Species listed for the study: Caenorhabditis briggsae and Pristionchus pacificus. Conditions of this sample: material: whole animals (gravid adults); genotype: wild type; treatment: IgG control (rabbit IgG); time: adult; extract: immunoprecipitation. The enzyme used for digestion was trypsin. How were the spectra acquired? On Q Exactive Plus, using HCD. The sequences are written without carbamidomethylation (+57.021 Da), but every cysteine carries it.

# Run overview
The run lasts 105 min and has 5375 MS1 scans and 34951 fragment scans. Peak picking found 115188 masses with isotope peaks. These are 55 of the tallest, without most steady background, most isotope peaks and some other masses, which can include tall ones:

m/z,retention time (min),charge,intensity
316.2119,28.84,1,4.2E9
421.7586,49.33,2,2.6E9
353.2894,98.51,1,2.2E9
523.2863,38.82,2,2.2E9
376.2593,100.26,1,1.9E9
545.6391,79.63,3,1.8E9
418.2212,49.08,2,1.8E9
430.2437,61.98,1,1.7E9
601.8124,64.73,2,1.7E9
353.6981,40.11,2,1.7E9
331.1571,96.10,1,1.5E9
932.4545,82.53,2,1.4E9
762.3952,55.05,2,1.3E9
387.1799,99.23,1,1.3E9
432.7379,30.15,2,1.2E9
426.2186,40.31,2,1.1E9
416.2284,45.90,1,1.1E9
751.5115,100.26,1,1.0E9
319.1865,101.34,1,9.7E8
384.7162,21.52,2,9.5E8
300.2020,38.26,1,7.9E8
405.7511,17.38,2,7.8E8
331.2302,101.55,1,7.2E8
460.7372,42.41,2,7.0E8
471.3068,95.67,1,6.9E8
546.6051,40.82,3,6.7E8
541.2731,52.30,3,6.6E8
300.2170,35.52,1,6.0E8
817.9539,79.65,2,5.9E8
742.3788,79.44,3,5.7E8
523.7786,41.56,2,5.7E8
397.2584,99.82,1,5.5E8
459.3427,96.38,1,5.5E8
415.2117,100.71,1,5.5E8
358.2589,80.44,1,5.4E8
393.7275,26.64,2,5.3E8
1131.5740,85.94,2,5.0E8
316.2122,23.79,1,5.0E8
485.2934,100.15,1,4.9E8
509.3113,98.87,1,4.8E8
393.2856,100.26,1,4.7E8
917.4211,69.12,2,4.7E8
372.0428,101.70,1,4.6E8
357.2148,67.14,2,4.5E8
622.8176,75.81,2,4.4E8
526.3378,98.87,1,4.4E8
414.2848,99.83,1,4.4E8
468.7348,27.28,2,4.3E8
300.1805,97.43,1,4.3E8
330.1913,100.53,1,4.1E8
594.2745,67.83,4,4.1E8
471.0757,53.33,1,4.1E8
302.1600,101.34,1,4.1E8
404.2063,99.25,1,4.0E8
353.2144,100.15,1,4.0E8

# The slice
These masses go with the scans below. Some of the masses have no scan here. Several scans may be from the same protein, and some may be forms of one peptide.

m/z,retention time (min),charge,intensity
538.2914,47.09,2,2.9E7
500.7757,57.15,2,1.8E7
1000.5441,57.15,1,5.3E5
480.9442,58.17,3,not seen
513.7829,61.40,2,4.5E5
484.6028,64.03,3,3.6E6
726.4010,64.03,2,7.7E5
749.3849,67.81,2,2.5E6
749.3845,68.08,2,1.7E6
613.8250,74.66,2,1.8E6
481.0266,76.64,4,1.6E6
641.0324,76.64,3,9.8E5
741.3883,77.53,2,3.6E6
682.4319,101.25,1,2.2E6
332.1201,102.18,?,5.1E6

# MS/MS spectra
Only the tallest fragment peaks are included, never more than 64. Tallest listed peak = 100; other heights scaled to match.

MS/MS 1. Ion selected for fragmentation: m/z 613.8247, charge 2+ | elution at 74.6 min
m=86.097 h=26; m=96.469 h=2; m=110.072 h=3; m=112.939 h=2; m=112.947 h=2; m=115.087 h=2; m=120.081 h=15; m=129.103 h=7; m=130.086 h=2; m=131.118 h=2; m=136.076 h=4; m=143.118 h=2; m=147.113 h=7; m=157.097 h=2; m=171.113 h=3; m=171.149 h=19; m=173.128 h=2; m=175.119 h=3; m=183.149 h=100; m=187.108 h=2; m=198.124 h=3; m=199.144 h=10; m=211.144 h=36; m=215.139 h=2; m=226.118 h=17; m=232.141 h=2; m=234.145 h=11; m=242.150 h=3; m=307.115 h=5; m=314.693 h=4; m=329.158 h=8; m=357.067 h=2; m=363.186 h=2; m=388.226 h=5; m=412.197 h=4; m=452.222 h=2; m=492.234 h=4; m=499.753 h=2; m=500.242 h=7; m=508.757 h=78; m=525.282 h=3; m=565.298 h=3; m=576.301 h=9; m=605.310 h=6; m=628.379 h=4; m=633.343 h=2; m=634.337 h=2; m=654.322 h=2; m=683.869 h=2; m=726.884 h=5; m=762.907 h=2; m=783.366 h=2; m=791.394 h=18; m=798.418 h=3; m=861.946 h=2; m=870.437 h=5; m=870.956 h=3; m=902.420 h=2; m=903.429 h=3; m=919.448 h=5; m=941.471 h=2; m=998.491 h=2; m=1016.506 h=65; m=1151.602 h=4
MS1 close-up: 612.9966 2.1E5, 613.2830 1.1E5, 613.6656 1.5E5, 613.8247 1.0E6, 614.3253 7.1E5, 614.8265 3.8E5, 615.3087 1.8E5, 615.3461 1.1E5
Call: PIPQWIEESK
Conf.: almost certain
Protein: Uncharacterized protein (WBGene00104946, A0A8R1YFW3, Pristionchus pacificus)
Ions assigned: 86.097 = immonium L/I, 129.103 = y1-H2O, 130.086 = y1-NH3, 147.113 = y1, 183.149 = a2, 198.124 = PQ-CO internal, 211.144 = b2, 226.118 = PQ internal, 234.145 = y2, 363.186 = y3, 412.197 = PQW internal, 492.234 = y4, 499.753 = y8-H2O++, 500.242 = y8-NH3++, 508.757 = y8++, 525.282 = IPQW internal, 565.298 = y9++, 605.310 = y5, 654.322 = PQWIE internal, 783.366 = PQWIEE internal, 791.394 = y6, 902.420 = y7-NH3, 919.448 = y7, 998.491 = y8-H2O, 1016.506 = y8

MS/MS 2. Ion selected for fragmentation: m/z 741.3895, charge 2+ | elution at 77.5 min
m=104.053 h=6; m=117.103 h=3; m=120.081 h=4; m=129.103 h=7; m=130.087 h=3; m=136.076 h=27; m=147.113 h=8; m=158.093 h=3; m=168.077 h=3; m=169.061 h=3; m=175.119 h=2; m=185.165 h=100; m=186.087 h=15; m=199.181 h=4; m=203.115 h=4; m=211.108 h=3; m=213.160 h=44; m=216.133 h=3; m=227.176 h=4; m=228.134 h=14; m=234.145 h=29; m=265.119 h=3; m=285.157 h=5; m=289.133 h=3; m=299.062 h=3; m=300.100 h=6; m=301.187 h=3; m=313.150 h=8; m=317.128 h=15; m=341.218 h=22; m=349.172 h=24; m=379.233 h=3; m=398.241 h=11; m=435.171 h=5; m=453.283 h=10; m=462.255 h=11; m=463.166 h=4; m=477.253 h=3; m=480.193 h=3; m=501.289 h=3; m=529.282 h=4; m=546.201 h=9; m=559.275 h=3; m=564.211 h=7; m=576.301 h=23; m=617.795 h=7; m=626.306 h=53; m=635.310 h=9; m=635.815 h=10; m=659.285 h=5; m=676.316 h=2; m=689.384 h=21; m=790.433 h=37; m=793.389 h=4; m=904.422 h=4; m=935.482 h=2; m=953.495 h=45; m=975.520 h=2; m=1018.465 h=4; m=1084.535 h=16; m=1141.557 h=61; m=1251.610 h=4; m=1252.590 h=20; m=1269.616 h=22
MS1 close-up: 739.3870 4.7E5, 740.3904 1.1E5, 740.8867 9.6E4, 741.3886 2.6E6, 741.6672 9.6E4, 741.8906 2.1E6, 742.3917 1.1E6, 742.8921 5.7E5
Call: LVQGMYTLNIDSK
Conf.: almost certain
Protein: Uncharacterized protein (WBGene00104946, A0A8R1YFW3, Pristionchus pacificus)
Ions assigned: 104.053 = immonium M, 129.103 = y1-H2O, 130.087 = y1-NH3, 136.076 = immonium Y, 147.113 = y1, 158.093 = QG-CO internal, 185.165 = a2, 186.087 = QG internal, 213.160 = b2, 216.133 = y2-H2O, 228.134 = VQ internal, 234.145 = y2, 265.119 = YT internal, 285.157 = VQG internal, 317.128 = QGM internal, 341.218 = b3, 349.172 = y3, 398.241 = b4, 462.255 = y4, 477.253 = y8++, 480.193 = QGMY internal, 501.289 = a5, 529.282 = b5, 559.275 = y5-NH3, 576.301 = y5, 626.306 = y11-H2O++, 635.310 = y11++, 635.815 = y11++ M+1, 689.384 = y6, 790.433 = y7, 793.389 = b7, 935.482 = y8-H2O, 953.495 = y8, 1084.535 = y9, 1141.557 = y10, 1251.610 = y11-H2O, 1252.590 = y11-NH3, 1269.616 = y11

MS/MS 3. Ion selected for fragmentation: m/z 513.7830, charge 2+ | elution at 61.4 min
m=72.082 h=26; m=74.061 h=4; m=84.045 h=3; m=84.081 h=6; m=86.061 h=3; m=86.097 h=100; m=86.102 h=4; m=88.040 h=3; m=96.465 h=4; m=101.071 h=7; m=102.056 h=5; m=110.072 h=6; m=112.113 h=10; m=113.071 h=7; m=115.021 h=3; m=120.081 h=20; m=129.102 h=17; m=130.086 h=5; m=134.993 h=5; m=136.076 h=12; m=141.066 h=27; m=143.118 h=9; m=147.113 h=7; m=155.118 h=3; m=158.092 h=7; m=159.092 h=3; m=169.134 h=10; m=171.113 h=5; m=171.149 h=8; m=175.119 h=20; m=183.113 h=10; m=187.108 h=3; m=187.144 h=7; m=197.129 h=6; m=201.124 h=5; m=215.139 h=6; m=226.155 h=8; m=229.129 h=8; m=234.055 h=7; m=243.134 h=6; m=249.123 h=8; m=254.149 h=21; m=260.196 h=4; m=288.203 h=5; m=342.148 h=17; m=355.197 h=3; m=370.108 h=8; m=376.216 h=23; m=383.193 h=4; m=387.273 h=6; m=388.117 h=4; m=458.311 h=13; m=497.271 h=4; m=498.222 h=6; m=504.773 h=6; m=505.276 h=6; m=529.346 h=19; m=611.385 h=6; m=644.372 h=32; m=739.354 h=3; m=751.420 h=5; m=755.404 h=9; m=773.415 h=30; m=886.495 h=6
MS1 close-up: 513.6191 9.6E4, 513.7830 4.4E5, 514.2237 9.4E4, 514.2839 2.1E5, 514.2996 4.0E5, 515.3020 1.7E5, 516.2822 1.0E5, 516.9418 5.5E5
Call: (+26)-GGLEDAAVIR
Conf.: highly likely
Protein: Uncharacterized protein (WBGene00104946, A0A8R1YFW3, Pristionchus pacificus)
Ions assigned: 72.082 = immonium V, 84.045 = b1, 86.097 = immonium L/I, 88.040 = immonium D, 102.056 = immonium E, 113.071 = a2, 141.066 = b2, 143.118 = GL-CO internal, 158.092 = y1-NH3, 171.113 = GL internal, 175.119 = y1, 215.139 = LE-CO internal, 226.155 = a3, 243.134 = LE internal, 254.149 = b3, 288.203 = y2, 355.197 = a4, 383.193 = b4, 387.273 = y3, 458.311 = y4, 498.222 = b5, 504.773 = parent-H2O++, 505.276 = parent-NH3++, 529.346 = y5, 644.372 = y6, 755.404 = y7-H2O, 773.415 = y7, 886.495 = y8

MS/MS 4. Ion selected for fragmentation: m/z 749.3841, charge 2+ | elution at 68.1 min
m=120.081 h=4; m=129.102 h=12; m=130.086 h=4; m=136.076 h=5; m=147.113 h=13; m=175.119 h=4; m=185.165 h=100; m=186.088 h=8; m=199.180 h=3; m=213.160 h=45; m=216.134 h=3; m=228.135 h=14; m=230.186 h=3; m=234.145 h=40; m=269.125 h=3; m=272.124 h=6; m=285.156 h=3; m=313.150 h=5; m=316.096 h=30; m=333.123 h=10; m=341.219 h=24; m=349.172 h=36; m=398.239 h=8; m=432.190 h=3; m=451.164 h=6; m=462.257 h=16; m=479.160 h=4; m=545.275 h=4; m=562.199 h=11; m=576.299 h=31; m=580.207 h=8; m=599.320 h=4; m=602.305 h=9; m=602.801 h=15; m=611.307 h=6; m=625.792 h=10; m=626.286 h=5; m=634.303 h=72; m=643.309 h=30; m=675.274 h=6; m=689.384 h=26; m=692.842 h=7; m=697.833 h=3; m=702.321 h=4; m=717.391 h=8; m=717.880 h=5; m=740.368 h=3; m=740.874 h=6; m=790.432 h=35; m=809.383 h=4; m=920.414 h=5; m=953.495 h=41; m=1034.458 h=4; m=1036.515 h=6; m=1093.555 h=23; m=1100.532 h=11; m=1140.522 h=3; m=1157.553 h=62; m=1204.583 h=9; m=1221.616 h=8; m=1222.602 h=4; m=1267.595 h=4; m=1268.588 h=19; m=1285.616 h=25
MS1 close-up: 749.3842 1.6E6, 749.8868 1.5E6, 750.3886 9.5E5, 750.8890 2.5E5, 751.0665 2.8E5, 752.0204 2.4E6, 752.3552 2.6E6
Against scan 2, the neutral mass is about 15.99 Da heavier. The peaks in common include scan 2's y1, y2, y3, y4, y5, y6, y7 and y8. Moved by the same mass: scan 2's b5 to 545.275, b7 to 809.383, y9 to 1100.532, y10 to 1157.553, y11 to 1285.616.
Call: LVQGM(ox)YTLNIDSK
Conf.: almost certain
Protein: Uncharacterized protein (WBGene00104946, A0A8R1YFW3, Pristionchus pacificus)
Ions assigned: 129.102 = y1-H2O, 130.086 = y1-NH3, 136.076 = immonium Y, 147.113 = y1, 185.165 = a2, 186.088 = QG internal, 213.160 = b2, 216.134 = y2-H2O, 228.135 = VQ internal, 234.145 = y2, 285.156 = VQG internal, 333.123 = QGM(ox) internal, 341.219 = b3, 349.172 = y3, 398.239 = b4, 432.190 = VQGM(ox) internal, 462.257 = y4, 545.275 = b5, 576.299 = y5, 611.307 = y11-CH4SO++, 634.303 = y11-H2O++, 643.309 = y11++, 689.384 = y6, 692.842 = y12++, 717.391 = parent-CH4SO++, 740.874 = parent-NH3++, 790.432 = y7, 809.383 = b7, 953.495 = y8, 1036.515 = b9, 1093.555 = y10-CH4SO, 1100.532 = y9, 1140.522 = y10-NH3, 1157.553 = y10, 1221.616 = y11-CH4SO, 1267.595 = y11-H2O, 1268.588 = y11-NH3, 1285.616 = y11

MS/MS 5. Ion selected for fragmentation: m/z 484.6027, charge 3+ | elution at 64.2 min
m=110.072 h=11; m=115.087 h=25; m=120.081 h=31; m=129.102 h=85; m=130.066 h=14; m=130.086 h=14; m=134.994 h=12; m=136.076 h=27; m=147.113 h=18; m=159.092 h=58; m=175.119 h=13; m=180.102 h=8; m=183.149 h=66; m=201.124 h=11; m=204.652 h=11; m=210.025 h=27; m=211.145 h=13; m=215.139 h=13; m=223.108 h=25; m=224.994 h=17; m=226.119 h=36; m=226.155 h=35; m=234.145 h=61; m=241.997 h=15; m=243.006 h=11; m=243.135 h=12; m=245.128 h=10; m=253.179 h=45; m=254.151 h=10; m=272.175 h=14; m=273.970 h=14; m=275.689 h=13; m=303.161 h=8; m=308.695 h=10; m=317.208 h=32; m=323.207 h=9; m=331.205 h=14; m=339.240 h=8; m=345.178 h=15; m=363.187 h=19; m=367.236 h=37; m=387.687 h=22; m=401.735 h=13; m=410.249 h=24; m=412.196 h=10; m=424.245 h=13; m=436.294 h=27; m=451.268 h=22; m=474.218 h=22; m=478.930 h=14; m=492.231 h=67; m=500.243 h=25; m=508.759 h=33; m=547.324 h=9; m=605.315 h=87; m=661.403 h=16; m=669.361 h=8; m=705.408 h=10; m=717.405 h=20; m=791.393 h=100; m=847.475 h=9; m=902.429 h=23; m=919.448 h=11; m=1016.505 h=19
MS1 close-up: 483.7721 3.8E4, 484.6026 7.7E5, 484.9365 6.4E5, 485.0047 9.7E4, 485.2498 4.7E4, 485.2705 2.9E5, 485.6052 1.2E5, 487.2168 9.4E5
Compared with scan 1, the neutral mass is about 225.15 Da heavier. The peaks in common include scan 1's y2, y3, y4, y5, y6, y7, y8 and y8++. Moved by the same mass: that scan's b2 to 436.294 (b4 here).
Call: PKPIPQWIEESK
Conf.: almost certain
Protein: Uncharacterized protein (WBGene00104946, A0A8R1YFW3, Pristionchus pacificus)
Ions assigned: 129.102 = y1-H2O, 130.086 = y1-NH3, 147.113 = y1, 159.092 = immonium W, 183.149 = PI-CO internal, 211.145 = PI internal, 215.139 = IE-CO internal, 226.119 = PQ internal, 226.155 = b2, 234.145 = y2, 243.135 = IE internal, 303.161 = y5++, 323.207 = b3, 331.205 = b6++, 339.240 = KPI internal, 345.178 = y3-H2O, 363.187 = y3, 387.687 = y6-NH3++, 412.196 = PQW internal, 424.245 = b7++, 436.294 = b4, 474.218 = y4-H2O, 478.930 = parent-NH3+++, 492.231 = y4, 500.243 = y8-NH3++, 508.759 = y8++, 605.315 = y5, 661.403 = b6, 669.361 = y11-NH3++, 791.393 = y6, 847.475 = b7, 902.429 = y7-NH3, 919.448 = y7, 1016.505 = y8

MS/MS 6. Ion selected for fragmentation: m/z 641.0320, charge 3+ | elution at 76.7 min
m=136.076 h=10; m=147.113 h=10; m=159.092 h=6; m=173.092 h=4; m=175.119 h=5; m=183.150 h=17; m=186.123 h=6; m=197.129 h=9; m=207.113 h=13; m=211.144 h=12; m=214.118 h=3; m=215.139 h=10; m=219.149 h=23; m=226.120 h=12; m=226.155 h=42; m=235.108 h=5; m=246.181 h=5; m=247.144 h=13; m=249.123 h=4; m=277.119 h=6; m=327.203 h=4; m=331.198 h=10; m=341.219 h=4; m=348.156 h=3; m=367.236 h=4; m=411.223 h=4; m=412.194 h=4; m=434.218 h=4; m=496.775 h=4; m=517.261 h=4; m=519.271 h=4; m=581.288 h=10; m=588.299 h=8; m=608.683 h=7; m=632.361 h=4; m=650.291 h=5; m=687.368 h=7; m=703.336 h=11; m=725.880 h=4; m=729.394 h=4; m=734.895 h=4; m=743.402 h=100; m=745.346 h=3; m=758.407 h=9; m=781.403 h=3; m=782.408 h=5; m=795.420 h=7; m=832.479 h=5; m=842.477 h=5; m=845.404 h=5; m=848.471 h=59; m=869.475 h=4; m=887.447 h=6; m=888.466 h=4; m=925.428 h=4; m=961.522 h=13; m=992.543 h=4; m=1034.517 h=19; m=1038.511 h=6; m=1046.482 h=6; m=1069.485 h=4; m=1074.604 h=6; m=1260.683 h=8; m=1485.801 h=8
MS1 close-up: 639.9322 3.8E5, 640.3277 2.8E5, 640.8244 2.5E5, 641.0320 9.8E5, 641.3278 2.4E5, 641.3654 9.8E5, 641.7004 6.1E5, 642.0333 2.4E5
Against scan 5, this peptide measures about 469.29 Da heavier. Recurring here: that scan's b2 and y1. Shifted by that mass: scan 5's y3 to 832.479 (y7 here), y4 to 961.522 (y8 here), y5 to 1074.604 (y9 here), y6 to 1260.683 (y10 here), y8 to 1485.801 (y12 here).
Call: PKPIPQWIEESKEIVK
Conf.: almost certain
Protein: Uncharacterized protein (WBGene00104946, A0A8R1YFW3, Pristionchus pacificus)
Ions assigned: 147.113 = y1, 159.092 = immonium W, 183.150 = PI-CO internal, 211.144 = PI internal, 226.120 = PQ internal, 226.155 = b2, 246.181 = y2, 608.683 = y15+++, 734.895 = y12-NH3++, 743.402 = y12++, 832.479 = y7, 848.471 = y14++, 961.522 = y8, 1074.604 = y9, 1260.683 = y10, 1485.801 = y12

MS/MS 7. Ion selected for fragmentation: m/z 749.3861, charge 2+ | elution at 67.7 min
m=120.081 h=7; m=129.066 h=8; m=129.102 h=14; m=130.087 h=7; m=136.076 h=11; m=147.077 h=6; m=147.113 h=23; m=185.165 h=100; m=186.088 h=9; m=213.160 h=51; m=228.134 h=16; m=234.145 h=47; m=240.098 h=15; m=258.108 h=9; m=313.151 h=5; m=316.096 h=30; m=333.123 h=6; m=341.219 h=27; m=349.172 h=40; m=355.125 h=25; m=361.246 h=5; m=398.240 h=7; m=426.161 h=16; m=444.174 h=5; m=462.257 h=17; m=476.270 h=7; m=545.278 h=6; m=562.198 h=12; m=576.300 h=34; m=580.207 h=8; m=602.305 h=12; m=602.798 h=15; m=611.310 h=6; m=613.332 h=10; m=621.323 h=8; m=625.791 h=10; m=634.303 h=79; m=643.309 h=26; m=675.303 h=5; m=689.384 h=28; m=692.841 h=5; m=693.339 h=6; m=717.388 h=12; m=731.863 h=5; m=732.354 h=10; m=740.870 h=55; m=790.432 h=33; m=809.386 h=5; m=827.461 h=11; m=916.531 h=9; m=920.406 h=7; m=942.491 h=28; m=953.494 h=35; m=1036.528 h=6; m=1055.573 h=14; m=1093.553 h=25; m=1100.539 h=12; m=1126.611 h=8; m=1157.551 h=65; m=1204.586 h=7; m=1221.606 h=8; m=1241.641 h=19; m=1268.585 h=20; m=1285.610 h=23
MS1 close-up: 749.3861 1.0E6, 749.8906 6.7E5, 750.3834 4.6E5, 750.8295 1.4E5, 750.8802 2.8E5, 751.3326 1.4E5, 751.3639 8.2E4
Same precursor as scan 4 and at about the same time. Shared peaks include that scan's y6, y7, y8, y9, y10, y11, y11++ and y12++.
Call: LVQGM(ox)YTLNIDSK
Conf.: almost certain
Protein: Uncharacterized protein (WBGene00104946, A0A8R1YFW3, Pristionchus pacificus)
Ions assigned: 129.102 = y1-H2O, 130.087 = y1-NH3, 136.076 = immonium Y, 147.113 = y1, 185.165 = a2, 186.088 = QG internal, 213.160 = b2, 228.134 = VQ internal, 234.145 = y2, 333.123 = QGM(ox) internal, 341.219 = b3, 349.172 = y3, 398.240 = b4, 462.257 = y4, 545.278 = b5, 576.300 = y5, 611.310 = y11-CH4SO++, 634.303 = y11-H2O++, 643.309 = y11++, 689.384 = y6, 692.841 = y12++, 693.339 = y12++ M+1, 717.388 = parent-CH4SO++, 740.870 = parent-NH3++, 790.432 = y7, 809.386 = b7, 953.494 = y8, 1036.528 = y9-CH4SO, 1093.553 = y10-CH4SO, 1100.539 = y9, 1157.551 = y10, 1221.606 = y11-CH4SO, 1268.585 = y11-NH3, 1285.610 = y11

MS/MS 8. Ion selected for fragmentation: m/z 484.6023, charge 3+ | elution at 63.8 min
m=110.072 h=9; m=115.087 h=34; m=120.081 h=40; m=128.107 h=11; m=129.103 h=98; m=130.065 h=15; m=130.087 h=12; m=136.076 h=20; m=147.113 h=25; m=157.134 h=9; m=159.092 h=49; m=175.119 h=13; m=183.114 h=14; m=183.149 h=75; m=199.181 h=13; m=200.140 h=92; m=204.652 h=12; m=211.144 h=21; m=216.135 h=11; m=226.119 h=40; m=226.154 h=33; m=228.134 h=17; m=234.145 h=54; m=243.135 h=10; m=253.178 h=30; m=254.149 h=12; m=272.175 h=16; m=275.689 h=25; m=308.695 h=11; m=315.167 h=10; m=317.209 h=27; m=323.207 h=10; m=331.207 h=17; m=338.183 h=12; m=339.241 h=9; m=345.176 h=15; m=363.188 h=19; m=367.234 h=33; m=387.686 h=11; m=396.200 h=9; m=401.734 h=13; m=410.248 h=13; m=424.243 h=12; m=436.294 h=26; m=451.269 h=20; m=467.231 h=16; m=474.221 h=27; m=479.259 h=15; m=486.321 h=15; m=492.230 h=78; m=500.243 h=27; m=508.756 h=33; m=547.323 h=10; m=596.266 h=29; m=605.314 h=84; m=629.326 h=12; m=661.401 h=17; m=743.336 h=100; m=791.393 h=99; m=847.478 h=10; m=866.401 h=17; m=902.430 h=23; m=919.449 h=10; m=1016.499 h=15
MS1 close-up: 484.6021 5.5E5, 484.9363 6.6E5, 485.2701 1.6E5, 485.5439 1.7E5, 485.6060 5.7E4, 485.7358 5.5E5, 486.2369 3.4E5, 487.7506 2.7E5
Same precursor as scan 5 and at about the same time. Recurring here: scan 5's y2, y3, y4, y5, y6, y7, y8 and y8++.
Call: PKPIPQWIEESK
Conf.: almost certain
Protein: Uncharacterized protein (WBGene00104946, A0A8R1YFW3, Pristionchus pacificus)
Ions assigned: 129.103 = y1-H2O, 130.087 = y1-NH3, 147.113 = y1, 159.092 = immonium W, 183.149 = PI-CO internal, 211.144 = PI internal, 216.135 = y2-H2O, 226.119 = PQ internal, 226.154 = b2, 234.145 = y2, 243.135 = IE internal, 323.207 = b3, 331.207 = b6++, 339.241 = KPI internal, 345.176 = y3-H2O, 363.188 = y3, 387.686 = y6-NH3++, 396.200 = y6++, 424.243 = b7++, 436.294 = b4, 474.221 = y4-H2O, 492.230 = y4, 500.243 = y8-NH3++, 508.756 = y8++, 605.314 = y5, 661.401 = b6, 791.393 = y6, 847.478 = b7, 902.430 = y7-NH3, 919.449 = y7, 1016.499 = y8

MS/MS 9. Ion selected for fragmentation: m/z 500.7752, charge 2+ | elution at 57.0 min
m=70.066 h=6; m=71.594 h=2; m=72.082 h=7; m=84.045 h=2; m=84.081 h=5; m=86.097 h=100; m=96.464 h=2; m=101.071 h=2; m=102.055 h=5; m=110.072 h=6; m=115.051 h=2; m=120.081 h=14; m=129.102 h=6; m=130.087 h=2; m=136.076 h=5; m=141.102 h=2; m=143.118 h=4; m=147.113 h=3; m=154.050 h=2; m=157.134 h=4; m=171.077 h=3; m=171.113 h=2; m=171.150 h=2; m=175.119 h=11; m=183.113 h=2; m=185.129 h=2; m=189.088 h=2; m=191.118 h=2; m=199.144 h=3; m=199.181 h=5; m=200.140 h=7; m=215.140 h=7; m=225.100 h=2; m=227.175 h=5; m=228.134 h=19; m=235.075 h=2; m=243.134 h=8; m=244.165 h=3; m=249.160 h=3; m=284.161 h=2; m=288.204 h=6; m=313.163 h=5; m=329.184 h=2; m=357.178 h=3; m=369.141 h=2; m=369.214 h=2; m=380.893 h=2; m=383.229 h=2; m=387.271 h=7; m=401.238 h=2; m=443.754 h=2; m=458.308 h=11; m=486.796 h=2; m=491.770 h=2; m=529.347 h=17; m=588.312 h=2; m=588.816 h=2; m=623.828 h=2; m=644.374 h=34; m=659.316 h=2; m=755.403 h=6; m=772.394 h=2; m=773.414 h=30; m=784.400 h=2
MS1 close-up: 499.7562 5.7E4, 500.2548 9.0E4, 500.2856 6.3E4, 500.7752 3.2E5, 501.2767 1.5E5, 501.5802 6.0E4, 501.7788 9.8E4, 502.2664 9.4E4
Relative to scan 3, this peptide measures about 26.02 Da lighter. Recurring here: scan 3's y1, y2, y3, y4, y5, y6 and y7. Shifted by that mass: scan 3's b2 to 115.051, b3 to 228.134, b4 to 357.178.
Call: GGLEDAAVIR
Conf.: almost certain
Protein: Uncharacterized protein (WBGene00104946, A0A8R1YFW3, Pristionchus pacificus)
Ions assigned: 72.082 = immonium V, 84.045 = immonium E-H2O, 86.097 = immonium L/I, 102.055 = immonium E, 115.051 = b2, 143.118 = GL-CO internal, 171.113 = GL internal, 175.119 = y1, 200.140 = a3, 215.140 = LE-CO internal, 228.134 = b3, 243.134 = LE internal, 288.204 = y2, 329.184 = a4, 357.178 = b4, 387.271 = y3, 443.754 = y8++, 458.308 = y4, 491.770 = parent-H2O++, 529.347 = y5, 644.374 = y6, 755.403 = y7-H2O, 773.414 = y7

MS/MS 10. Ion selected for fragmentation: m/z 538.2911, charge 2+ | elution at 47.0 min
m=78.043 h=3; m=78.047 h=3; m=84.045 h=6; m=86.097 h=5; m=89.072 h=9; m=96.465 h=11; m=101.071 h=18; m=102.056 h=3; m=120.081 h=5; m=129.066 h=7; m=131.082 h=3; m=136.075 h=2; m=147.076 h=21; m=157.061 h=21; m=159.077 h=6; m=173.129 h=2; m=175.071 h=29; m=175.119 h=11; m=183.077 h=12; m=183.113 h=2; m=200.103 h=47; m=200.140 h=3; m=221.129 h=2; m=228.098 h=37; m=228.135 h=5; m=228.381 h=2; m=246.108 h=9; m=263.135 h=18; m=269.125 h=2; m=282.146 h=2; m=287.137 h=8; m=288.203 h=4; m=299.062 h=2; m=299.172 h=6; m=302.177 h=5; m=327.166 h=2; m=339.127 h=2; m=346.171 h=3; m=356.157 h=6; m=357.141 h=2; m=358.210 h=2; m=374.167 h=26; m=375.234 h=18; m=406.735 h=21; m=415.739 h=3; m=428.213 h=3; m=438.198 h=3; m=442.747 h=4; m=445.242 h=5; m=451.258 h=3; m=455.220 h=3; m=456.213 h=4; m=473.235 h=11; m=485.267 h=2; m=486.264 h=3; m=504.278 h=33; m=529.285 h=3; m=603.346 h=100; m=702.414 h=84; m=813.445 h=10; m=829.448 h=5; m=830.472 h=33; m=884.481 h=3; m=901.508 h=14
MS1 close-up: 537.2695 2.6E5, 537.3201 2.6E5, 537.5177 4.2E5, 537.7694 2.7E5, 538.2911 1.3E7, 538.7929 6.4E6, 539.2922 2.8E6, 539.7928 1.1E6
Call: SSAQVVESLR
Conf.: almost certain
Protein: Uncharacterized protein (WBGene00104946, A0A8R1YFW3, Pristionchus pacificus)
Ions assigned: 84.045 = immonium E-H2O, 86.097 = immonium L/I, 101.071 = immonium Q, 102.056 = immonium E, 131.082 = SA-CO internal, 147.076 = a2, 157.061 = b2-H2O, 159.077 = SA internal, 175.071 = b2, 175.119 = y1, 200.103 = AQ internal, 200.140 = QV-CO internal, 228.098 = b3-H2O, 228.135 = QV internal, 246.108 = b3, 269.125 = SAQ-H2O internal, 287.137 = SAQ internal, 288.203 = y2, 299.172 = AQV internal, 302.177 = y5++, 346.171 = a4, 356.157 = b4-H2O, 357.141 = b4-NH3, 358.210 = y3-NH3, 374.167 = b4, 375.234 = y3, 406.735 = y7-H2O++, 415.739 = y7++, 442.747 = y8-NH3++, 445.242 = a5, 451.258 = y8++, 455.220 = b5-H2O, 456.213 = b5-NH3, 473.235 = b5, 486.264 = y4-H2O, 504.278 = y4, 529.285 = parent-H2O++, 603.346 = y5, 702.414 = y6, 813.445 = y7-NH3, 830.472 = y7, 884.481 = y8-NH3, 901.508 = y8

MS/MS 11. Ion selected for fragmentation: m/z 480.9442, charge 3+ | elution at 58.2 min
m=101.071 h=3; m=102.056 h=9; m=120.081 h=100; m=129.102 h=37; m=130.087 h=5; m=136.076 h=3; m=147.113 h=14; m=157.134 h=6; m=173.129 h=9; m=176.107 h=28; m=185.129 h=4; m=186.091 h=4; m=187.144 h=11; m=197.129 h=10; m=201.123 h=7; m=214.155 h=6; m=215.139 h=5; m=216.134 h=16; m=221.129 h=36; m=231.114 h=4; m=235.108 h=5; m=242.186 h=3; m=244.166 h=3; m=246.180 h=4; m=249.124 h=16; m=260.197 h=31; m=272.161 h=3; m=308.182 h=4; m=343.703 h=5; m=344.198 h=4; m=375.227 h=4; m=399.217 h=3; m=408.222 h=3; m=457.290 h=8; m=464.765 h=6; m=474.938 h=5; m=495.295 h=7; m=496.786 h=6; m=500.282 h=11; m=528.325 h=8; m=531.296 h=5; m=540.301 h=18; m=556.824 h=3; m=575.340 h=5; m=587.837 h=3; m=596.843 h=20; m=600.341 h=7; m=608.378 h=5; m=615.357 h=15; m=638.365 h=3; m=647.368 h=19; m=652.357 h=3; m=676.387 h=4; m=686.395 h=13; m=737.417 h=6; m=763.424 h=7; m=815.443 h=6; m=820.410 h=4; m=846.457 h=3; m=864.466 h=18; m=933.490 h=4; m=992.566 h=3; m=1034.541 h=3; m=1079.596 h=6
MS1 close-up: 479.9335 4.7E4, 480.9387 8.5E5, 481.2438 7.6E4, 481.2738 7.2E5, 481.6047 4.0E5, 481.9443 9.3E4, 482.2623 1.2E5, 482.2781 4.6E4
Call: QLSIALEASAGRPK
Conf.: almost certain
Protein: Uncharacterized protein (WBGene00104946, A0A8R1YFW3, Pristionchus pacificus)
Ions assigned: 101.071 = a1, 102.056 = immonium E, 129.102 = y1-H2O, 130.087 = y1-NH3, 147.113 = y1, 214.155 = a2, 244.166 = y2, 272.161 = SIA internal, 308.182 = y6++, 343.703 = y7++, 399.217 = y8-H2O++, 408.222 = y8++, 457.290 = y4, 464.765 = y9++, 474.938 = parent-H2O+++, 495.295 = b5-H2O, 500.282 = y10++, 528.325 = y5, 556.824 = y11++, 600.341 = y12++, 608.378 = b6-H2O, 615.357 = y6, 686.395 = y7, 737.417 = b7-H2O, 815.443 = y8

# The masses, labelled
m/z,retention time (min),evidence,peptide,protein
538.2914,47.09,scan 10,SSAQVVESLR,Uncharacterized protein (A0A8R1YFW3)
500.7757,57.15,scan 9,GGLEDAAVIR,Uncharacterized protein (A0A8R1YFW3)
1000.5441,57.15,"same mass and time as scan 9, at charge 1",GGLEDAAVIR,Uncharacterized protein (A0A8R1YFW3)
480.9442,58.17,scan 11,QLSIALEASAGRPK,Uncharacterized protein (A0A8R1YFW3)
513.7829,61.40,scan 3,(+26)-GGLEDAAVIR,Uncharacterized protein (A0A8R1YFW3)
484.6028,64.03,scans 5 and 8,PKPIPQWIEESK,Uncharacterized protein (A0A8R1YFW3)
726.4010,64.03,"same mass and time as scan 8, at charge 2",PKPIPQWIEESK,Uncharacterized protein (A0A8R1YFW3)
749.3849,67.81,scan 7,LVQGM(ox)YTLNIDSK,Uncharacterized protein (A0A8R1YFW3)
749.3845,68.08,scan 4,LVQGM(ox)YTLNIDSK,Uncharacterized protein (A0A8R1YFW3)
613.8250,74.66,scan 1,PIPQWIEESK,Uncharacterized protein (A0A8R1YFW3)
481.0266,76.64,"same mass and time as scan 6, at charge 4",PKPIPQWIEESKEIVK,Uncharacterized protein (A0A8R1YFW3)
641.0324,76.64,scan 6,PKPIPQWIEESKEIVK,Uncharacterized protein (A0A8R1YFW3)
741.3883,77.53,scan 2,LVQGMYTLNIDSK,Uncharacterized protein (A0A8R1YFW3)
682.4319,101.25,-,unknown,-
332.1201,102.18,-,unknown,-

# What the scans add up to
- Scans 1, 2, 3, 4, 5, 6, 7, 8, 9, 10 and 11: 7 peptides of Uncharacterized protein (WBGene00104946, A0A8R1YFW3, Pristionchus pacificus). These scans cover residues 2198-2207, 2227-2239 and 2244-2281 of its 3682 residues.